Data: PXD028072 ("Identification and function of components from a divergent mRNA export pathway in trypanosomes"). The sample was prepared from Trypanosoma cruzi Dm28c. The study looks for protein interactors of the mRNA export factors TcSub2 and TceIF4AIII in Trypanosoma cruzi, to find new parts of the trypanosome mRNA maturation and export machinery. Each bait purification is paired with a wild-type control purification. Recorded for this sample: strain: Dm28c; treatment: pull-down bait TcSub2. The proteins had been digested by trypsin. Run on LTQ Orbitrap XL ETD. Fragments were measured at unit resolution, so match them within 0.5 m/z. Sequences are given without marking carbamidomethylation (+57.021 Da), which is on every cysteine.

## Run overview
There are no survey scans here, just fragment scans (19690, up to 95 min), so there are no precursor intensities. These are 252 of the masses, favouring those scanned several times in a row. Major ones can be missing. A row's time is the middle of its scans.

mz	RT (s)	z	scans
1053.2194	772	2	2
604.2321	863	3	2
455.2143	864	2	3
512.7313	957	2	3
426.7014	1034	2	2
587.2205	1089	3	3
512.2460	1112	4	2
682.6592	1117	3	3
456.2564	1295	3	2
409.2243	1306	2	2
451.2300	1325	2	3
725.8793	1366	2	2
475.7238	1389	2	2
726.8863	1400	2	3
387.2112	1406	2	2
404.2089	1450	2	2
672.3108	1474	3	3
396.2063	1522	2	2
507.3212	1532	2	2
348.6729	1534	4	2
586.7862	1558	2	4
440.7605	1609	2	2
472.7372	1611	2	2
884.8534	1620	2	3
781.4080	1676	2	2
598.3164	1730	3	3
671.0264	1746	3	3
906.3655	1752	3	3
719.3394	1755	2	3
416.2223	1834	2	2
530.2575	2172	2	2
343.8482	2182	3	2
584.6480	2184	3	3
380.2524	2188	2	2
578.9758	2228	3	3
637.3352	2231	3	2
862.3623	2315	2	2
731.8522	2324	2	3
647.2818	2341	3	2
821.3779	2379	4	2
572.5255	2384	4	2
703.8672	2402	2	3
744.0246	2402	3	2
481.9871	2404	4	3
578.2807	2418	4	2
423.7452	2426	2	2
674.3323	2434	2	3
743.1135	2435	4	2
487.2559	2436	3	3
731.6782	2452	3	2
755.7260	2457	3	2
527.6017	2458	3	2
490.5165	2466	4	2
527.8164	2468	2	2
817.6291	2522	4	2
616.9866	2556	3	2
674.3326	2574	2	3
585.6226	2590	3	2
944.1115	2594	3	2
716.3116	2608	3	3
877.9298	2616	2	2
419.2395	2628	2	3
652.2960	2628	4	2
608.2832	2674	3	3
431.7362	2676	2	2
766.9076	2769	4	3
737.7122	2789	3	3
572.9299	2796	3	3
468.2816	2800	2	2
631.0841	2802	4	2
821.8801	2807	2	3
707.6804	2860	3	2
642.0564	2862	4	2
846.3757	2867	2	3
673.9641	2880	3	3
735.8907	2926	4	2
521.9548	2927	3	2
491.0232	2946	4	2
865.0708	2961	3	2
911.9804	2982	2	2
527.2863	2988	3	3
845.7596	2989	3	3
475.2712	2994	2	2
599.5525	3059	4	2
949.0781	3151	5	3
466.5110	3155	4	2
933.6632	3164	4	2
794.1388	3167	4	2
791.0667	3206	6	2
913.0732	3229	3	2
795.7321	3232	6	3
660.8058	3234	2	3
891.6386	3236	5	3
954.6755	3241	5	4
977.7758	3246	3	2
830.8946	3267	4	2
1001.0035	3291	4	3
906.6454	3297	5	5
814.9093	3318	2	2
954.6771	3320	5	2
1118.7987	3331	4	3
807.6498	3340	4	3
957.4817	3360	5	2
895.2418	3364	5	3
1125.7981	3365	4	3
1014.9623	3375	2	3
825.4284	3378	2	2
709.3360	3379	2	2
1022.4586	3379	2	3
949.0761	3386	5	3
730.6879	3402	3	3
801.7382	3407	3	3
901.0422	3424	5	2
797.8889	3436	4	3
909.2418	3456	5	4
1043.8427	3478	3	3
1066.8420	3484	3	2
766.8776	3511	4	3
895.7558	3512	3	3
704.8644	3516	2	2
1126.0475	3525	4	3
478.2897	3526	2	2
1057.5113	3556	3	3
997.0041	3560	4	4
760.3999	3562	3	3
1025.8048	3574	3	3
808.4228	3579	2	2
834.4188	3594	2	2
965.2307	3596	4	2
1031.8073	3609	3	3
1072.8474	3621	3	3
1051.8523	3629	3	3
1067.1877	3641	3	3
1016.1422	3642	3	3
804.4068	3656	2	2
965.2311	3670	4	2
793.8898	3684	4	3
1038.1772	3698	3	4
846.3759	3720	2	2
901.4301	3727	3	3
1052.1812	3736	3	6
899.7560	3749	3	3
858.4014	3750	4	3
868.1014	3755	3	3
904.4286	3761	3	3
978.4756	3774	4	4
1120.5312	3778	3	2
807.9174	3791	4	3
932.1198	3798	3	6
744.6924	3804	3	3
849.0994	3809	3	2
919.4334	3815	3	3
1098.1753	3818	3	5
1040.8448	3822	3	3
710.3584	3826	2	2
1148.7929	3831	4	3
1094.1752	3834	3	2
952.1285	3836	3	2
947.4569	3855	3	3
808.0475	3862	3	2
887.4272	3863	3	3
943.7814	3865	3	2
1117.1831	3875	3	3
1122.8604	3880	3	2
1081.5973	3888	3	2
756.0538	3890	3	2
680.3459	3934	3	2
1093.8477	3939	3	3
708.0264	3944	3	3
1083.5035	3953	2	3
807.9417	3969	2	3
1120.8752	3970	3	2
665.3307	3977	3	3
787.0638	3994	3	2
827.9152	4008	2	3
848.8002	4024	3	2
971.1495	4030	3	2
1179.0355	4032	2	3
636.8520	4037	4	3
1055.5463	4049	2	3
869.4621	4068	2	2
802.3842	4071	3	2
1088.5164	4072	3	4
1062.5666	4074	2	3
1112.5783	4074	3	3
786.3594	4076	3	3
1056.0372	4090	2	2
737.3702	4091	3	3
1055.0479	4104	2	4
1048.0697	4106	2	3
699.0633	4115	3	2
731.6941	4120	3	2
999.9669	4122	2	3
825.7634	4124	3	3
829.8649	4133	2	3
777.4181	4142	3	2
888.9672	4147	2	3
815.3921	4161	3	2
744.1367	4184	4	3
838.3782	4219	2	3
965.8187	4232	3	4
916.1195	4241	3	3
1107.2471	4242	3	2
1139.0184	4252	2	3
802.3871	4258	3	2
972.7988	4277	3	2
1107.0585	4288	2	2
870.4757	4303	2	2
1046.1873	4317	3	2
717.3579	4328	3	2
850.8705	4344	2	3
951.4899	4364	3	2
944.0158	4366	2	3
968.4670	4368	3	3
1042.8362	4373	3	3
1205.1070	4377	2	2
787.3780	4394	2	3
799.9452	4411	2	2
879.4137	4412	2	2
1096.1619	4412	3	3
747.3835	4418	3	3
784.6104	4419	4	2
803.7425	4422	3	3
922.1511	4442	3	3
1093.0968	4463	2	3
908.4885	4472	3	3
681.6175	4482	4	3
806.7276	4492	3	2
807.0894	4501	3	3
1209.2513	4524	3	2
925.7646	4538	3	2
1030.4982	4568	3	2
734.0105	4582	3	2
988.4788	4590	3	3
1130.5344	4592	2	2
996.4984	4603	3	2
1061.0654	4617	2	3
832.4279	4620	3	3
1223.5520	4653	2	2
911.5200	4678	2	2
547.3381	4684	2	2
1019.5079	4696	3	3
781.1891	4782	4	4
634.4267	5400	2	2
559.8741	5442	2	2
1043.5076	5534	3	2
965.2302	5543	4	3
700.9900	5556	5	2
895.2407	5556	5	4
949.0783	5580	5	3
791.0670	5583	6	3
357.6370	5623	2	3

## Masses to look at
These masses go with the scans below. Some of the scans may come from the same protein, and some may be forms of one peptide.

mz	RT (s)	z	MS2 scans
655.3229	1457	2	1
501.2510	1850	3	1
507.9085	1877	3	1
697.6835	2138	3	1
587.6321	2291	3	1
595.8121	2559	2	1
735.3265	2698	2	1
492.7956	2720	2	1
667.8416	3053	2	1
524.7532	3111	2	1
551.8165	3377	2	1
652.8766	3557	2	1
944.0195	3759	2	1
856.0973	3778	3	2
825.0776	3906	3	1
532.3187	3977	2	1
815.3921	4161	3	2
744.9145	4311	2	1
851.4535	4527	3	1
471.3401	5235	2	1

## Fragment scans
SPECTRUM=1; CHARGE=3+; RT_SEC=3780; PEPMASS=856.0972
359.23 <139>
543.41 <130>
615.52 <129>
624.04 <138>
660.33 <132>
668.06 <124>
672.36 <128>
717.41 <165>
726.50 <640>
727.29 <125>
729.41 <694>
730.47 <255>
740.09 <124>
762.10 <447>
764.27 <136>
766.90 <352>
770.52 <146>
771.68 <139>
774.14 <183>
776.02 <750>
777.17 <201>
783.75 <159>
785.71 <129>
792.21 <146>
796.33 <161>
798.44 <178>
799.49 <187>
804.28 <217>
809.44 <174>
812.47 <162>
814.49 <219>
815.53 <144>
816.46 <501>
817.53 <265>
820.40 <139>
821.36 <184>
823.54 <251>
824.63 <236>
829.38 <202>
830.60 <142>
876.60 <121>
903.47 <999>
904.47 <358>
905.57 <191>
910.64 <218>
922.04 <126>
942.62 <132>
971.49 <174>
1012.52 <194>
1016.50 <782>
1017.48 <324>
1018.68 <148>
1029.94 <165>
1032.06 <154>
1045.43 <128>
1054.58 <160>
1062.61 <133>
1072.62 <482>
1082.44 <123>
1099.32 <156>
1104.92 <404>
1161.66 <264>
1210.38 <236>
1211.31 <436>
Assignment: SEVVEATDKDFDDVISSGEIALVK - 0.90
Source protein: Protein disulfide-isomerase (C4B63_63g12, A0A2V2V0S9)
Assigned peaks: 359.23: y3, 543.41: y5, 672.36: y6, 726.50: b13^2, 729.41: y7, 730.47: y7+i, 766.90: b14-H2O^2, 776.02: b14^2, 798.44: y8-H2O, 804.28: y15^2, 816.46: y8, 817.53: y8+i, 823.54: b15-H2O^2, 903.47: y9, 904.47: y9+i, 1012.52: b19^2 or y19^2, 1016.50: y10, 1017.48: y10+i, 1104.92: b21^2

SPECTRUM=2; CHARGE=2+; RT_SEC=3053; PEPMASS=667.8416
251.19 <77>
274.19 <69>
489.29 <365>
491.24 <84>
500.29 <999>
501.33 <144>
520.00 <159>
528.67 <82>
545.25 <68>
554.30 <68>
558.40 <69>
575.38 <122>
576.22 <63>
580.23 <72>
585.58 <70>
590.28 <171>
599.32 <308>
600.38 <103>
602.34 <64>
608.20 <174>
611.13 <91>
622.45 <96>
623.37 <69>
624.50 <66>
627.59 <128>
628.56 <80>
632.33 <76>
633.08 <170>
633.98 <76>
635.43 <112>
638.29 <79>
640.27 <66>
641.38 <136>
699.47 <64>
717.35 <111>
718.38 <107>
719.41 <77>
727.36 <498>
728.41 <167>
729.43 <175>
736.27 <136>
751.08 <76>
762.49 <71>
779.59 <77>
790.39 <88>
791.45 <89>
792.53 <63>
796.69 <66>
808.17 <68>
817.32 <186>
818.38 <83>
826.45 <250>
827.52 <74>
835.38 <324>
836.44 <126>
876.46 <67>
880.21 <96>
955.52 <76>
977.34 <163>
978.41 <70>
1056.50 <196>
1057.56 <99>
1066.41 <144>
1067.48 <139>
Assignment: FMTEVQVPEVR - 0.99
Source protein: Ribonucleoside-diphosphate reductase small chain (TCDM_08240, V5ASN2)
Assigned peaks: 251.19: a2, 274.19: y2, 491.24: b4-H2O, 500.29: y4, 501.33: y4+i, 528.67: y9^2, 580.23: a5, 590.28: b5-H2O, 599.32: y5, 600.38: y5+i, 608.20: b5, 727.36: y6, 728.41: y6+i, 736.27: b6, 817.32: b7-H2O, 826.45: y7, 827.52: y7+i, 835.38: b7, 836.44: b7+i, 955.52: y8, 1056.50: y9, 1057.56: y9+i

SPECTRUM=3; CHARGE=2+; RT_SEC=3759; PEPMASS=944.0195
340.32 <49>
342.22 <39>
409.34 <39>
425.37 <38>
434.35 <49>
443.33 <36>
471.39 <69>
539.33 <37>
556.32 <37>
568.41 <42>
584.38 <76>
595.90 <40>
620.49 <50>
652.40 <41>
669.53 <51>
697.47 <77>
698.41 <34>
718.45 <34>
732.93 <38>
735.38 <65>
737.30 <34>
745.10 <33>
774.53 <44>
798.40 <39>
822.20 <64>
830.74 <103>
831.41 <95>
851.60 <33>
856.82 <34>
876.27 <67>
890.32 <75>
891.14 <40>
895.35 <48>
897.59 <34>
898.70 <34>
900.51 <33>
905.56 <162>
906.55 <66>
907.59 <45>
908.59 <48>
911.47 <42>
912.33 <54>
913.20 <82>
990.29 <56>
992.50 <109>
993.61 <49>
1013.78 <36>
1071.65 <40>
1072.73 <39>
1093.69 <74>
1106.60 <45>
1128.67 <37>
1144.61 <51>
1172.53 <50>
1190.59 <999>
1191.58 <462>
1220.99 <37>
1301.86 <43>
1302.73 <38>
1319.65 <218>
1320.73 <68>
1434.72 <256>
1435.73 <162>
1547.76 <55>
Assignment: ILLLDEPTSGLDSVTSVK - 0.99
Source protein: ABC transporter (TCDM_08166, V5D8T8)
Assigned peaks: 340.32: b3, 425.37: a4, 434.35: y4, 568.41: b5, 595.90: y12^2, 620.49: y6, 697.47: b6, 698.41: b6+i, 735.38: y7, 774.53: y15^2, 830.74: y16^2, 905.56: y9, 906.55: y9+i, 992.50: y10, 993.61: y10+i, 1093.69: y11, 1172.53: y12-H2O, 1190.59: y12, 1191.58: y12+i, 1319.65: y13, 1320.73: y13+i, 1434.72: y14, 1547.76: y15

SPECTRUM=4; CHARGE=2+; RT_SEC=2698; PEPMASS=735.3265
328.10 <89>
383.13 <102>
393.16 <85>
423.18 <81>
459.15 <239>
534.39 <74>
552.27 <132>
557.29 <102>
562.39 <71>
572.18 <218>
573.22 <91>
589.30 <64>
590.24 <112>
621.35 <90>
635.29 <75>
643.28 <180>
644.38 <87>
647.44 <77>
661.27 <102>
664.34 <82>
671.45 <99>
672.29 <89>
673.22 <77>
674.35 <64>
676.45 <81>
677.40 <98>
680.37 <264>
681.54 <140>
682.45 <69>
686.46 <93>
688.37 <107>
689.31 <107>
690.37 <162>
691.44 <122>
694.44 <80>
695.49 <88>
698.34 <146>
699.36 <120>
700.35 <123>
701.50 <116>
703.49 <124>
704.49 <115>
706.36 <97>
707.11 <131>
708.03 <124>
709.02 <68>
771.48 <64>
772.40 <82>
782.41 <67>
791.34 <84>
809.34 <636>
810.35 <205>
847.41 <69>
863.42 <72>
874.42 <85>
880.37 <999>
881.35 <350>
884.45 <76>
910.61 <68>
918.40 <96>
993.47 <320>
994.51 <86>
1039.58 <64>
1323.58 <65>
Assignment: ESEMLAEQEFEK - 0.99
Source protein: Uncharacterized protein (TCDM_07377, V5BEV5)
Assigned peaks: 328.10: b3-H2O, 423.18: y3, 459.15: b4-H2O, 534.39: y4-H2O, 552.27: y4, 562.39: a5, 572.18: b5-H2O, 573.22: b5-H2O+i, 590.24: b5, 643.28: b6-H2O, 644.38: b6-H2O+i, 661.27: b6, 680.37: y5, 681.54: y5+i, 772.40: b7-H2O, 791.34: y6-H2O, 809.34: y6, 810.35: y6+i, 863.42: y7-NH3, 880.37: y7, 881.35: y7+i, 918.40: b8, 993.47: y8, 994.51: y8+i

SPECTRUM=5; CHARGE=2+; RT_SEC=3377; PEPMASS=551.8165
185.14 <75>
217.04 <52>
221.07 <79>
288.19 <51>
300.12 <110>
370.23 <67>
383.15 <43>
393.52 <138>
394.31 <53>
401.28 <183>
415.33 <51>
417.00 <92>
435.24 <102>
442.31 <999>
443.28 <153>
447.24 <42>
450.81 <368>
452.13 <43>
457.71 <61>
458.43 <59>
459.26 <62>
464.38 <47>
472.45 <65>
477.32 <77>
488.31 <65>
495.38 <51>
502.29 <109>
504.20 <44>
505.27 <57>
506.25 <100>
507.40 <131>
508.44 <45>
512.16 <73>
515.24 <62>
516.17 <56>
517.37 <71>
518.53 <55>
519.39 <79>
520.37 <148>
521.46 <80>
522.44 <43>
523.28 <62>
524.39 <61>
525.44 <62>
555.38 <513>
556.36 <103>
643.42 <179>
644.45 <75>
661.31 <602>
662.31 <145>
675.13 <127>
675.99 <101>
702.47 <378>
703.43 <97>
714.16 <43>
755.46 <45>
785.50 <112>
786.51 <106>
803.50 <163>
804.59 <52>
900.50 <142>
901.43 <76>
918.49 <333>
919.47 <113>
Assignment: ALDTFLPVAR - 0.99
Source protein: Uncharacterized protein (TCDM_07377, V5BEV5)
Assigned peaks: 185.14: b2, 300.12: b3, 383.15: b4-H2O, 401.28: b4, 442.31: y4, 443.28: y4+i, 450.81: y8-H2O^2, 507.40: y9-H2O^2, 555.38: y5, 556.36: y5+i, 643.42: b6-H2O, 644.45: b6-H2O+i, 661.31: b6, 662.31: b6+i, 702.47: y6, 703.43: y6+i, 785.50: y7-H2O, 803.50: y7, 804.59: y7+i, 900.50: y8-H2O or a9, 918.49: y8, 919.47: y8+i

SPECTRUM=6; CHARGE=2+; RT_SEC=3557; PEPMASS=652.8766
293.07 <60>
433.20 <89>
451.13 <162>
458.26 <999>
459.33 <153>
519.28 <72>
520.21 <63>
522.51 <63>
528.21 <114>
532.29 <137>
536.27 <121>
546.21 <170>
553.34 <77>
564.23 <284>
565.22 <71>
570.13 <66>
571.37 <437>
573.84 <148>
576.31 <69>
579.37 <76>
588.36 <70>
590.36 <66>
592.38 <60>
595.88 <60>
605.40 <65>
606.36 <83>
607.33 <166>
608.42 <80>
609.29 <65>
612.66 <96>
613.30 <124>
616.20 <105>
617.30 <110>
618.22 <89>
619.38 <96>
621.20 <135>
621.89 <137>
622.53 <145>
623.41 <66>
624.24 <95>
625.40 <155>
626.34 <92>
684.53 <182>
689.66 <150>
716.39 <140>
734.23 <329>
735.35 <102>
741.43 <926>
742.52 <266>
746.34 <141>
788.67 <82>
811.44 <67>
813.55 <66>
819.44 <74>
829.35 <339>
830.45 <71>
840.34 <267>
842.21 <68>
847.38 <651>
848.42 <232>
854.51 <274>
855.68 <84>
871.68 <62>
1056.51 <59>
Assignment: GTYEIGLIPLTK - 0.99
Source protein: Uncharacterized protein (C4B63_22g77, A0A2V2VJ49)
Assigned peaks: 433.20: b4-H2O, 451.13: b4, 458.26: y4, 459.33: y4+i, 536.27: a5, 546.21: b5-H2O, 553.34: y5-H2O, 564.23: b5, 565.22: b5+i, 571.37: y5, 573.84: y10^2, 621.20: b6, 684.53: y6, 716.39: b7-H2O, 734.23: b7, 735.35: b7+i, 741.43: y7, 742.52: y7+i, 819.44: a8, 829.35: b8-H2O, 830.45: b8-H2O+i, 847.38: b8, 848.42: b8+i, 854.51: y8, 855.68: y8+i

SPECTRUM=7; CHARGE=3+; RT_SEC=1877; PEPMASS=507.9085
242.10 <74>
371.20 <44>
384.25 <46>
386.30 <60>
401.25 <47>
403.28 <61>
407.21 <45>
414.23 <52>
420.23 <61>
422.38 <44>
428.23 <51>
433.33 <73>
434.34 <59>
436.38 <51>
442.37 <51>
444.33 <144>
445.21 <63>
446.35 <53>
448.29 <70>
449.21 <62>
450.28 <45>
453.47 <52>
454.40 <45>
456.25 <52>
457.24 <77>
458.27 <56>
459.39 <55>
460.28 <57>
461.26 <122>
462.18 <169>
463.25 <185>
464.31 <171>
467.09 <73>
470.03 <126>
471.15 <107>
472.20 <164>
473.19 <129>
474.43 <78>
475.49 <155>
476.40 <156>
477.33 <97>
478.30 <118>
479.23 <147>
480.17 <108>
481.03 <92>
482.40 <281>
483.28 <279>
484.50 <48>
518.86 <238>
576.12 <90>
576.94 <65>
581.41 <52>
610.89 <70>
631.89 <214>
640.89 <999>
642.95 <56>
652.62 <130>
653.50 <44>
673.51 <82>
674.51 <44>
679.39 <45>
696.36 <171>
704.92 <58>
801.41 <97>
Assignment: LQEDAPPHDCALR - 0.99
Source protein: Putative retrotransposon hot spot (RHS) protein (C4B63_37g413, A0A2V2VDS5)
Assigned peaks: 242.10: b2, 371.20: b3, 386.30: y6^2, 518.86: y9^2, 576.12: y10^2, 640.89: y11^2, 704.92: y12^2

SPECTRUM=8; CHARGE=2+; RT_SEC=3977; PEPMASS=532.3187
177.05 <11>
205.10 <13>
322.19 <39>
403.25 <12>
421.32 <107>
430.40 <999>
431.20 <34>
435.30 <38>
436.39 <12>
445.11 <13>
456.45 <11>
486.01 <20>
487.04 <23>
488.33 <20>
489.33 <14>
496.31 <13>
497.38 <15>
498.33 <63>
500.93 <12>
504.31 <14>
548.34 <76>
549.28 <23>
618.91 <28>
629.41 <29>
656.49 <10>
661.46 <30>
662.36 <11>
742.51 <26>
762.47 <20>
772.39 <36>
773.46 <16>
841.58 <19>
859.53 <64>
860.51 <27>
Assignment: GFPTIILFR - 0.99
Source protein: Protein disulfide-isomerase (C4B63_63g12, A0A2V2V0S9)
Assigned peaks: 322.19: y2, 403.25: b4, 421.32: y7-H2O^2, 430.40: y7^2, 435.30: y3, 436.39: y3+i, 498.33: b5-H2O, 548.34: y4, 549.28: y4+i, 629.41: b6, 661.46: y5, 662.36: y5+i, 742.51: b7, 762.47: y6, 859.53: y7, 860.51: y7+i

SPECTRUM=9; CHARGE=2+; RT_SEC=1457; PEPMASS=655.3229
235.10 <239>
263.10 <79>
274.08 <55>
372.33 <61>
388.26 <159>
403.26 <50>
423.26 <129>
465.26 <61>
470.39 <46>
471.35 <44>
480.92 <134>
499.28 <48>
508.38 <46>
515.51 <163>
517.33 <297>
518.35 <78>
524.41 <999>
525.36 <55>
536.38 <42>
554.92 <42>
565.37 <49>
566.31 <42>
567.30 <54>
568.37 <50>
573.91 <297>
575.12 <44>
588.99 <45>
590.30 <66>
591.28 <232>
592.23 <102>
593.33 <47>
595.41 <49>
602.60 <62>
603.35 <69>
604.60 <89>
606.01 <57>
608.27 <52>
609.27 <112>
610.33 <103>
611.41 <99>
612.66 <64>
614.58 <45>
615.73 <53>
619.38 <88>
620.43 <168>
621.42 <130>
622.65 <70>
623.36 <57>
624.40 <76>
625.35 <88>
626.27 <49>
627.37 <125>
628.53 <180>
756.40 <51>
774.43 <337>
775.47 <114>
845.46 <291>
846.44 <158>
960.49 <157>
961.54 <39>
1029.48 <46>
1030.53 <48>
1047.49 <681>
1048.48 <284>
Assignment: YVSDAEKENVR - 0.99
Source protein: Putative heat shock 70 kDa protein, mitochondrial (C3747_249g19, A0A2V2VMC7)
Assigned peaks: 235.10: a2, 263.10: b2, 274.08: y2, 388.26: y3, 423.26: y7^2, 465.26: b4, 480.92: y8^2, 499.28: y4-H2O, 517.33: y4, 524.41: y9^2, 536.38: b5, 573.91: y10^2, 627.37: y5-H2O, 756.40: y6-H2O, 774.43: y6, 775.47: y6+i, 845.46: y7, 846.44: y7+i, 960.49: y8, 961.54: y8+i, 1029.48: y9-H2O, 1030.53: y9-NH3, 1047.49: y9, 1048.48: y9+i

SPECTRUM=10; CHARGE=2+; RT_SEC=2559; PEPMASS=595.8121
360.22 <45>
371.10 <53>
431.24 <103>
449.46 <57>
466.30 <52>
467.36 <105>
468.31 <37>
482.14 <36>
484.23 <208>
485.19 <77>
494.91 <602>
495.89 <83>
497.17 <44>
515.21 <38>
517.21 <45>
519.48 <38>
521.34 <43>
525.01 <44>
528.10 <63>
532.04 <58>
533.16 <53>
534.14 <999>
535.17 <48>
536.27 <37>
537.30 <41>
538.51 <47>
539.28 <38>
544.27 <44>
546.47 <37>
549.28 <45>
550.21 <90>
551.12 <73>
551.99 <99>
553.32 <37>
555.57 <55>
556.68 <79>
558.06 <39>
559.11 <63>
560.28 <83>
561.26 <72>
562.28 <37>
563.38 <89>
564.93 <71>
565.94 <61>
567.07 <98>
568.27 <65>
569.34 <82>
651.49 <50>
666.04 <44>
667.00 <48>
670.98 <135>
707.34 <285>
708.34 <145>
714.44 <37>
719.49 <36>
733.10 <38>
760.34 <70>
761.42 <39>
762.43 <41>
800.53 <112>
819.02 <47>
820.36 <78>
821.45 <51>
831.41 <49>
Assignment: SDPAILYANAR - 0.80; alternatively something unlisted - 0.20
Source protein: Uncharacterized protein (C4B63_22g77, A0A2V2VJ49), if the peptide is right
Assigned peaks: 360.22: y3, 371.10: b4, 431.24: y4, 484.23: b5, 485.19: b5+i, 494.91: y9^2, 707.34: y6, 708.34: y6+i, 760.34: b7, 761.42: b7+i, 820.36: y7, 821.45: y7+i, 831.41: b8

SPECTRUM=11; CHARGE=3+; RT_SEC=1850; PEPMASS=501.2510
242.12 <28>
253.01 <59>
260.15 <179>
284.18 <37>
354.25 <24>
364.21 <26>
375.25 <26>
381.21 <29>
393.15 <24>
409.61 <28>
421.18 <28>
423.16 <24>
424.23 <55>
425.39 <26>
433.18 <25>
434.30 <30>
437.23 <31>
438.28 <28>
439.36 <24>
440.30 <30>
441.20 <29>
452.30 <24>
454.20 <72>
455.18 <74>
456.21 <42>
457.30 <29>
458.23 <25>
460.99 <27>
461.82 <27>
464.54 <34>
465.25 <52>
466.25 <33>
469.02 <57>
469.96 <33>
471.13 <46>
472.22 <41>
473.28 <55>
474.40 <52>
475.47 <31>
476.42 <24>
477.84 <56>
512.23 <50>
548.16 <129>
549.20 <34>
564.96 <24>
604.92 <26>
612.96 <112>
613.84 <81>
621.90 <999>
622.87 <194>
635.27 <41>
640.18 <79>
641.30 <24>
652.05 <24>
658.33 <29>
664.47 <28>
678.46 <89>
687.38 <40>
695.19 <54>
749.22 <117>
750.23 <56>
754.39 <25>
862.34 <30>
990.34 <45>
Assignment: RFEDSNIQHDIK - 0.99
Source protein: Putative heat shock 70 kDa protein, mitochondrial (C3747_249g19, A0A2V2VMC7)
Assigned peaks: 242.12: y2-H2O, 260.15: y2, 433.18: b3, 434.30: y7^2, 512.23: y4, 548.16: b4, 549.20: b4+i, 612.96: b10-H2O^2, 621.90: b10^2, 635.27: b5, 640.18: y5, 641.30: y5+i, 678.46: b11^2, 749.22: b6, 750.23: b6+i, 862.34: b7, 990.34: b8

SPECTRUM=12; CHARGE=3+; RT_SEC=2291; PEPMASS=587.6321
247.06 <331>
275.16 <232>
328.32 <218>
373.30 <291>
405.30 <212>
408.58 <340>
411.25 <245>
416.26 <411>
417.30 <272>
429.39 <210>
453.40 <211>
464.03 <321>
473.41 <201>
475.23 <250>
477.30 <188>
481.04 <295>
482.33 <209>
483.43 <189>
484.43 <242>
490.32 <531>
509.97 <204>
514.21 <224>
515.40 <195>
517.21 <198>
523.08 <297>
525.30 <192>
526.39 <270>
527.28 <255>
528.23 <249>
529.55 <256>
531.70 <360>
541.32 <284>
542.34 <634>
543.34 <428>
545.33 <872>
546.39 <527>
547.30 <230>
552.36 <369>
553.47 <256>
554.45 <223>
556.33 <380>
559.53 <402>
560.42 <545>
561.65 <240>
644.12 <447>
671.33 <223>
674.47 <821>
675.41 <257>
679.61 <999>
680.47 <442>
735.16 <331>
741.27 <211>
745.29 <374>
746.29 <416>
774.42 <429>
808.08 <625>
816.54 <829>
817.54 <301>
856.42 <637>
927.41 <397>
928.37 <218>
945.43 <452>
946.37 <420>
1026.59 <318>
Assignment: (-17.03)-QYEANKVEAAEELRK - 0.99
Source protein: Uncharacterized protein (TCDM_07377, V5BEV5)
Assigned peaks: 247.06: a2, 275.16: b2, 373.30: y6^2, 408.58: y7^2 or b7^2, 416.26: y3, 453.40: y12^3, 473.41: y8^2 or b8^2, 475.23: b4, 523.08: y9^2, 545.33: y4, 644.12: y11^2, 674.47: y5, 675.41: y5+i, 679.61: y12^2, 745.29: y6, 808.08: b14^2, 816.54: y7, 817.54: y7+i, 945.43: y8 or b8

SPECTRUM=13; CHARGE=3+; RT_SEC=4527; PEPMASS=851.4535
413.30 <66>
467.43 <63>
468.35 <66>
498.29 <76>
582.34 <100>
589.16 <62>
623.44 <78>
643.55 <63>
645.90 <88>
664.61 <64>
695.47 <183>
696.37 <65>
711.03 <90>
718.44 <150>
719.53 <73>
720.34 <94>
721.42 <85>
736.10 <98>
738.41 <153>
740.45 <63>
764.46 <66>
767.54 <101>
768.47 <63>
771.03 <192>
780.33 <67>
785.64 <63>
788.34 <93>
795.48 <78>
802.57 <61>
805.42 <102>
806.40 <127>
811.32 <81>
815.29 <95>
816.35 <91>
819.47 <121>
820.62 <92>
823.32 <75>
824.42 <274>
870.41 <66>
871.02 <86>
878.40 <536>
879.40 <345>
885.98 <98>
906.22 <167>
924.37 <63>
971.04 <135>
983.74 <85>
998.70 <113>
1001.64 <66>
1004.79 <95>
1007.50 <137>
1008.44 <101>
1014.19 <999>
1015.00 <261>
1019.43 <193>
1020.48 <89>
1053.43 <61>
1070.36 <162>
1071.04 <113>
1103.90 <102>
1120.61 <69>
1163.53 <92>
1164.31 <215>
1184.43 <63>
Assignment: LLDAISEAGNVTHLVSTLEELEAK - 0.90
Source protein: Succinate dehydogenase/fumarate reductase N-terminal domain-containing protein (TCDM_05189, V5BNQ0)
Assigned peaks: 413.30: b4, 498.29: a5, 589.16: y5, 718.44: y6, 719.53: y6+i, 767.54: b15^2, 795.48: b8-H2O, 811.32: b16^2, 906.22: y17^2, 1001.64: y9-H2O, 1014.19: y19^2, 1019.43: y9, 1020.48: y9+i, 1071.04: y20^2, 1103.90: b21^2, 1163.53: y22^2, 1184.43: b12

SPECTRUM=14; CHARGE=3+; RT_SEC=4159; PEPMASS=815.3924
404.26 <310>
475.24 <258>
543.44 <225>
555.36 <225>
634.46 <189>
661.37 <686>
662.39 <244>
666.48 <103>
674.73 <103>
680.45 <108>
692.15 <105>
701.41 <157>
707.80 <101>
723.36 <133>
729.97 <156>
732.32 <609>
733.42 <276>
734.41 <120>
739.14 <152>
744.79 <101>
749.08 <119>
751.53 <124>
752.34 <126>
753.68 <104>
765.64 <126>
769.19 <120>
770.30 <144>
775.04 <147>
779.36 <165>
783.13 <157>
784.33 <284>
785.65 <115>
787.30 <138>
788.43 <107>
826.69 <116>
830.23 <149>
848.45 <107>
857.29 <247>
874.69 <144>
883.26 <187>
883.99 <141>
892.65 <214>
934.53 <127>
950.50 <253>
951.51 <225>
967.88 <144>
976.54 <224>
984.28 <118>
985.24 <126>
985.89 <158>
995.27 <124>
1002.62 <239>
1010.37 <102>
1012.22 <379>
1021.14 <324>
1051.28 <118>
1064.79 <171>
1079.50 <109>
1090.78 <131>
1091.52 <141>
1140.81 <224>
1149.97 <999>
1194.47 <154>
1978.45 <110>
Assignment: unknown

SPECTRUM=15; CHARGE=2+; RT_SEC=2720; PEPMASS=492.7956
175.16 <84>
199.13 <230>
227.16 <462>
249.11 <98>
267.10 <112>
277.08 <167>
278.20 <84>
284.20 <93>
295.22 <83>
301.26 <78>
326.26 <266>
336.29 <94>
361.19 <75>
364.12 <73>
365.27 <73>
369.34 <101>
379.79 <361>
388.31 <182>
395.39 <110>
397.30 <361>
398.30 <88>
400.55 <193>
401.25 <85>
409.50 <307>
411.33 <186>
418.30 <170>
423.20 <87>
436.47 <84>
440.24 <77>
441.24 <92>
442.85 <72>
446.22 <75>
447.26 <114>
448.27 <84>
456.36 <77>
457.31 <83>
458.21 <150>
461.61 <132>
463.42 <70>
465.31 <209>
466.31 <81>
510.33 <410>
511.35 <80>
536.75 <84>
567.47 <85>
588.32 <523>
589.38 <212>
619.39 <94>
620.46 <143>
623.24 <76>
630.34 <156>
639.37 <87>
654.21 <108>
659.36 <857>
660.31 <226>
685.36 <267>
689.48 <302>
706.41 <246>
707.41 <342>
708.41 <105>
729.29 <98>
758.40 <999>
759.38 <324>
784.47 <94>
Assignment: LLVALGNER - 0.99
Source protein: Ribonucleoside-diphosphate reductase small chain (TCDM_08240, V5ASN2)
Assigned peaks: 175.16: y1, 199.13: a2, 227.16: b2, 326.26: b3, 379.79: y7^2, 397.30: b4, 398.30: b4+i, 418.30: y3, 436.47: y8^2, 458.21: y4-NH3, 510.33: b5, 511.35: b5+i, 567.47: b6, 588.32: y5, 589.38: y5+i, 659.36: y6, 660.31: y6+i, 758.40: y7, 759.38: y7+i

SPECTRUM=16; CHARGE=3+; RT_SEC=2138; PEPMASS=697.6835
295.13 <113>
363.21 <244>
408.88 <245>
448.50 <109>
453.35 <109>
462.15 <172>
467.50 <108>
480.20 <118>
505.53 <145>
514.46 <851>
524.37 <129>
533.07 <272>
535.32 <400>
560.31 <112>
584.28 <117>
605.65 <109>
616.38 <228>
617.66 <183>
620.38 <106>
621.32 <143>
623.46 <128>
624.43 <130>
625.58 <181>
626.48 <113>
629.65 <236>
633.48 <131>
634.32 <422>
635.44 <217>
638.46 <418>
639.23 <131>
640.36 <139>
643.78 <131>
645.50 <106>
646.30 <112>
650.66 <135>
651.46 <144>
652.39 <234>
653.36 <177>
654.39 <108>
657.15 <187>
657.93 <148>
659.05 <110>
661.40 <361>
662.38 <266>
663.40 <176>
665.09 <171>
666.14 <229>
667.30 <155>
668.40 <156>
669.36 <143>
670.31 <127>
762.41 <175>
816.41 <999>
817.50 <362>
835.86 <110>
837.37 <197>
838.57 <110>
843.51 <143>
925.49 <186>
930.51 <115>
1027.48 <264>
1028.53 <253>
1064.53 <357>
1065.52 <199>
Assignment: TPHTTAVELNPNPSESPTAK - 0.90
Source protein: ABC transporter (TCDM_08166, V5D8T8)
Assigned peaks: 408.88: y8^2, 514.46: y10^2, 533.07: b10^2, 638.46: b12^2, 816.41: y8, 817.50: y8+i, 837.37: b8, 930.51: y9, 1027.48: y10, 1064.53: b10, 1065.52: b10+i

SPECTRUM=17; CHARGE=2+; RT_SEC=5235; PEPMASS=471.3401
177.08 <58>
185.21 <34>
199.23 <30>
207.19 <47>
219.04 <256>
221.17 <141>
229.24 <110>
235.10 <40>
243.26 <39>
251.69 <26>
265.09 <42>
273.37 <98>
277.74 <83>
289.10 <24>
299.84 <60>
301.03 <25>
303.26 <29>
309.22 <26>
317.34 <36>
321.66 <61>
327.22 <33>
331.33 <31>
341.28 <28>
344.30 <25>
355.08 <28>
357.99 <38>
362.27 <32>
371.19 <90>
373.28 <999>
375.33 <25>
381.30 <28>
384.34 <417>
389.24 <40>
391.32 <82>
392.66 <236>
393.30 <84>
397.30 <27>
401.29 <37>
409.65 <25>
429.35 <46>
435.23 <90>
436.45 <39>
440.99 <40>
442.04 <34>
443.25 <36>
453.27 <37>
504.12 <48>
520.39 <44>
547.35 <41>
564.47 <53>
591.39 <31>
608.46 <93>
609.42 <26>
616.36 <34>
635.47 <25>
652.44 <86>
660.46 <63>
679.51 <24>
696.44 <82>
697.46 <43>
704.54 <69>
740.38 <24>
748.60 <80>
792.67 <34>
Assignment: not identified

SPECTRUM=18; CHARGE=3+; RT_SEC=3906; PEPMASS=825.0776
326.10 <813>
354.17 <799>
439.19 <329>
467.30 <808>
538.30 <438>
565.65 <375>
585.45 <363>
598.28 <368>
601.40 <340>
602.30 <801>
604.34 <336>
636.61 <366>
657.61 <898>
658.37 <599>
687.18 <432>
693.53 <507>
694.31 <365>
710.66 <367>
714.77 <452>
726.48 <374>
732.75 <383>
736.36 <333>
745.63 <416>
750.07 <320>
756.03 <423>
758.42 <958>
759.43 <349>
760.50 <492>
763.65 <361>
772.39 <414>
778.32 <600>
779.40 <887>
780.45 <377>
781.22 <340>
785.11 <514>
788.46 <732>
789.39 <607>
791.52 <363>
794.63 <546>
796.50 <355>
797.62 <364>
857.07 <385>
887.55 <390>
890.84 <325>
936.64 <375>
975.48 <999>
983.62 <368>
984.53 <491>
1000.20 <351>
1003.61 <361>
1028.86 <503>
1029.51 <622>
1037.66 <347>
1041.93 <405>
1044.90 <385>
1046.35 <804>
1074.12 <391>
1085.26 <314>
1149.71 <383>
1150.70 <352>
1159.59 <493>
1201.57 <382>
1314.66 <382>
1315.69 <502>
Assignment: AGISEENMVAQAIIACGGVNAIER - 0.90
Source protein: Importin subunit alpha (TCDM_01484, V5B924)
Assigned peaks: 601.40: b12^2, 602.30: y5, 736.36: y14^2, 750.07: b15^2, 758.42: y7, 759.43: y7+i, 772.39: y15^2, 936.64: b19^2, 975.48: y9, 1159.59: y11, 1201.57: b12 or y23^2, 1314.66: b13

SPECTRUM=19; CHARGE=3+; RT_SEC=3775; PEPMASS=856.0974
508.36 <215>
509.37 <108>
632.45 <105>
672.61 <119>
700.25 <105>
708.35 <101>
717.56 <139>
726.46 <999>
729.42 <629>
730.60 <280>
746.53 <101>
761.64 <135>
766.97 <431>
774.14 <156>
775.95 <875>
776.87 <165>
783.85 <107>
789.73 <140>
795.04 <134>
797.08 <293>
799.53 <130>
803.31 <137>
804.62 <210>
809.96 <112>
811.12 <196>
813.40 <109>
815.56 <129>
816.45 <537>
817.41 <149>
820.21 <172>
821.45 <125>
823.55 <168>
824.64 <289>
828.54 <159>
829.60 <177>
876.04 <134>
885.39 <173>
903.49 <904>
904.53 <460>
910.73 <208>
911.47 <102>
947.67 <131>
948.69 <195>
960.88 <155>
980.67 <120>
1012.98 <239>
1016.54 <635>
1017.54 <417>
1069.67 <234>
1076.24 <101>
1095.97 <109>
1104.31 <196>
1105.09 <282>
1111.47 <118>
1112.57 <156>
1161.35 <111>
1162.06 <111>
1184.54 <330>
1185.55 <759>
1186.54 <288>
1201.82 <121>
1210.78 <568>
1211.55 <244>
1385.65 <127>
The same precursor as scan 1 and at about the same time. Recurring here: scan 1's b13^2, b14^2, y7, y8, y9, y10 and y15^2.
Assignment: SEVVEATDKDFDDVISSGEIALVK - 0.99
Source protein: Protein disulfide-isomerase (C4B63_63g12, A0A2V2V0S9)
Assigned peaks: 726.46: b13^2, 729.42: y7, 730.60: y7+i, 766.97: b14-H2O^2, 775.95: b14^2, 804.62: y15^2, 813.40: b8-H2O, 816.45: y8, 817.41: y8+i, 823.55: b15-H2O^2, 876.04: b16^2, 903.49: y9, 904.53: y9+i, 1016.54: y10, 1017.54: y10+i, 1161.35: b22^2, 1210.78: b23^2

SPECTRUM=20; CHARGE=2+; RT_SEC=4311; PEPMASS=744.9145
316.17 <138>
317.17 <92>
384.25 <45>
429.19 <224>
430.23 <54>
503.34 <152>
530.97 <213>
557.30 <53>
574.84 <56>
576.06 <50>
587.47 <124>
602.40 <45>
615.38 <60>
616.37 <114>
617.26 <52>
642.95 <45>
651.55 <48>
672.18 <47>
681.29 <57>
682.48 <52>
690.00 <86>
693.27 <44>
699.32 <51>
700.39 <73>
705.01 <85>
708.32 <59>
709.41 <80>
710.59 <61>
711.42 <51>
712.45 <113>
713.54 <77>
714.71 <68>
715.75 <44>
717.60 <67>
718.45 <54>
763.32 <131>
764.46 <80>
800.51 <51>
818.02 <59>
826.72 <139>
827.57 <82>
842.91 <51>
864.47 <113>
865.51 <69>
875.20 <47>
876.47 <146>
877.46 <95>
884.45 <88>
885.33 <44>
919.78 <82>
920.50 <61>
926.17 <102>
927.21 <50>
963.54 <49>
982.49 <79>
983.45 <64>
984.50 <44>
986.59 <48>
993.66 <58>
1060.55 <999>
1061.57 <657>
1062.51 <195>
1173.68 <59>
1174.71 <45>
Assignment: SVELPVTFLWAAR - 0.99
Source protein: Mitochondrial import inner membrane translocase subunit TIM50 (C3747_268g11, A0A2V2VJ77)
Assigned peaks: 316.17: b3, 317.17: y3, 429.19: b4, 430.23: b4+i, 503.34: y4, 530.97: y9^2, 587.47: y10^2, 616.37: y5, 617.26: y5+i, 708.32: b7-H2O, 763.32: y6, 764.46: y6+i, 864.47: y7, 865.51: y7+i, 963.54: y8, 986.59: b9, 1060.55: y9, 1061.57: y9+i, 1173.68: y10, 1174.71: y10+i

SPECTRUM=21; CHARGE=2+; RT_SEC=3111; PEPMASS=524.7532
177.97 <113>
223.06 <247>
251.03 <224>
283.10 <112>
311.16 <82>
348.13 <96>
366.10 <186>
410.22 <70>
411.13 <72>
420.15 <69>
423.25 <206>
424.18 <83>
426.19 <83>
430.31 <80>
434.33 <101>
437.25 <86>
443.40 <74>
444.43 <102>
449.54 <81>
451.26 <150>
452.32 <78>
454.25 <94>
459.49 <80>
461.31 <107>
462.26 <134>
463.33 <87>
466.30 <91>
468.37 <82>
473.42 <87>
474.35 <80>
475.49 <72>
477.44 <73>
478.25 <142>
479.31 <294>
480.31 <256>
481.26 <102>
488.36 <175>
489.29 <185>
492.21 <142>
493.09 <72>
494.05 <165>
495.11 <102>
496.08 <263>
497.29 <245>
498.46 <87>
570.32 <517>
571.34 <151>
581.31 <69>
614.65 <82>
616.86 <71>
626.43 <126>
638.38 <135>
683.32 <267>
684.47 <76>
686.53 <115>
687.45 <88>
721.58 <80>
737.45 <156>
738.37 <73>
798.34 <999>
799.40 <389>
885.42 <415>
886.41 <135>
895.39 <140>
Assignment: YSDLFFEK - 0.99
Source protein: Uncharacterized protein (TCDM_02058, V5B747)
Assigned peaks: 223.06: a2, 251.03: b2, 348.13: b3-H2O, 366.10: b3, 423.25: y3, 443.40: y7^2, 479.31: b4, 570.32: y4, 571.34: y4+i, 683.32: y5, 684.47: y5+i, 798.34: y6, 799.40: y6+i, 885.42: y7, 886.41: y7+i

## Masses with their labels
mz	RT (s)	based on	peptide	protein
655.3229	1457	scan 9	YVSDAEKENVR	Putative heat shock 70 kDa protein, mitochondrial (A0A2V2VMC7)
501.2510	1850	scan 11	RFEDSNIQHDIK	Putative heat shock 70 kDa protein, mitochondrial (A0A2V2VMC7)
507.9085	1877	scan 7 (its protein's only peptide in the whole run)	LQEDAPPHDCALR	Putative retrotransposon hot spot (RHS) protein (A0A2V2VDS5) (rests on one peptide)
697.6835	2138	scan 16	TPHTTAVELNPNPSESPTAK	ABC transporter (V5D8T8)
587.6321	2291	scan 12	(-17.03)-QYEANKVEAAEELRK	Uncharacterized protein (V5BEV5)
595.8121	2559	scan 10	SDPAILYANAR (uncertain)	Uncharacterized protein (A0A2V2VJ49), if the peptide is right
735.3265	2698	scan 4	ESEMLAEQEFEK	Uncharacterized protein (V5BEV5)
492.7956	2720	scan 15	LLVALGNER	Ribonucleoside-diphosphate reductase small chain (V5ASN2)
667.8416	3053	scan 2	FMTEVQVPEVR	Ribonucleoside-diphosphate reductase small chain (V5ASN2)
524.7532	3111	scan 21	YSDLFFEK	Uncharacterized protein (V5B747)
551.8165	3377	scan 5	ALDTFLPVAR	Uncharacterized protein (V5BEV5)
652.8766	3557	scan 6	GTYEIGLIPLTK	Uncharacterized protein (A0A2V2VJ49)
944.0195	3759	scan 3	ILLLDEPTSGLDSVTSVK	ABC transporter (V5D8T8)
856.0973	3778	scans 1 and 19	SEVVEATDKDFDDVISSGEIALVK	Protein disulfide-isomerase (A0A2V2V0S9)
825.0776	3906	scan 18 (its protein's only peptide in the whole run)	AGISEENMVAQAIIACGGVNAIER	Importin subunit alpha (V5B924) (rests on one peptide)
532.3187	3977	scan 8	GFPTIILFR	Protein disulfide-isomerase (A0A2V2V0S9)
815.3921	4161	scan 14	unknown	-
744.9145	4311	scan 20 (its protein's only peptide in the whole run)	SVELPVTFLWAAR	Mitochondrial import inner membrane translocase subunit TIM50 (A0A2V2VJ77) (rests on one peptide)
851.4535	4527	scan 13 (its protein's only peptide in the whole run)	LLDAISEAGNVTHLVSTLEELEAK	Succinate dehydogenase/fumarate reductase N-terminal domain-containing protein (V5BNQ0) (rests on one peptide)
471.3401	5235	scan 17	unknown	-

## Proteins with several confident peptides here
- Scans 1, 8 and 19: 2 peptides of Protein disulfide-isomerase (C4B63_63g12, A0A2V2V0S9). These scans cover residues 20-43 and 91-99 of its 481 residues.
- Scans 2 and 15: 2 peptides of Ribonucleoside-diphosphate reductase small chain (TCDM_08240, V5ASN2). These scans cover residues 96-106 and 278-286 of its 337 residues.
- Scans 3 and 16: 2 peptides of ABC transporter (TCDM_08166, V5D8T8). These scans cover residues 234-251 and 349-368 of its 665 residues.
- Scans 4, 5 and 12: 3 peptides of Uncharacterized protein (TCDM_07377, V5BEV5). These scans cover residues 84-98, 159-170 and 372-381 of its 413 residues.
- Scans 9 and 11: 2 peptides of Putative heat shock 70 kDa protein, mitochondrial (C3747_249g19, A0A2V2VMC7). These scans cover residues 100-111 and 575-585 of its 655 residues.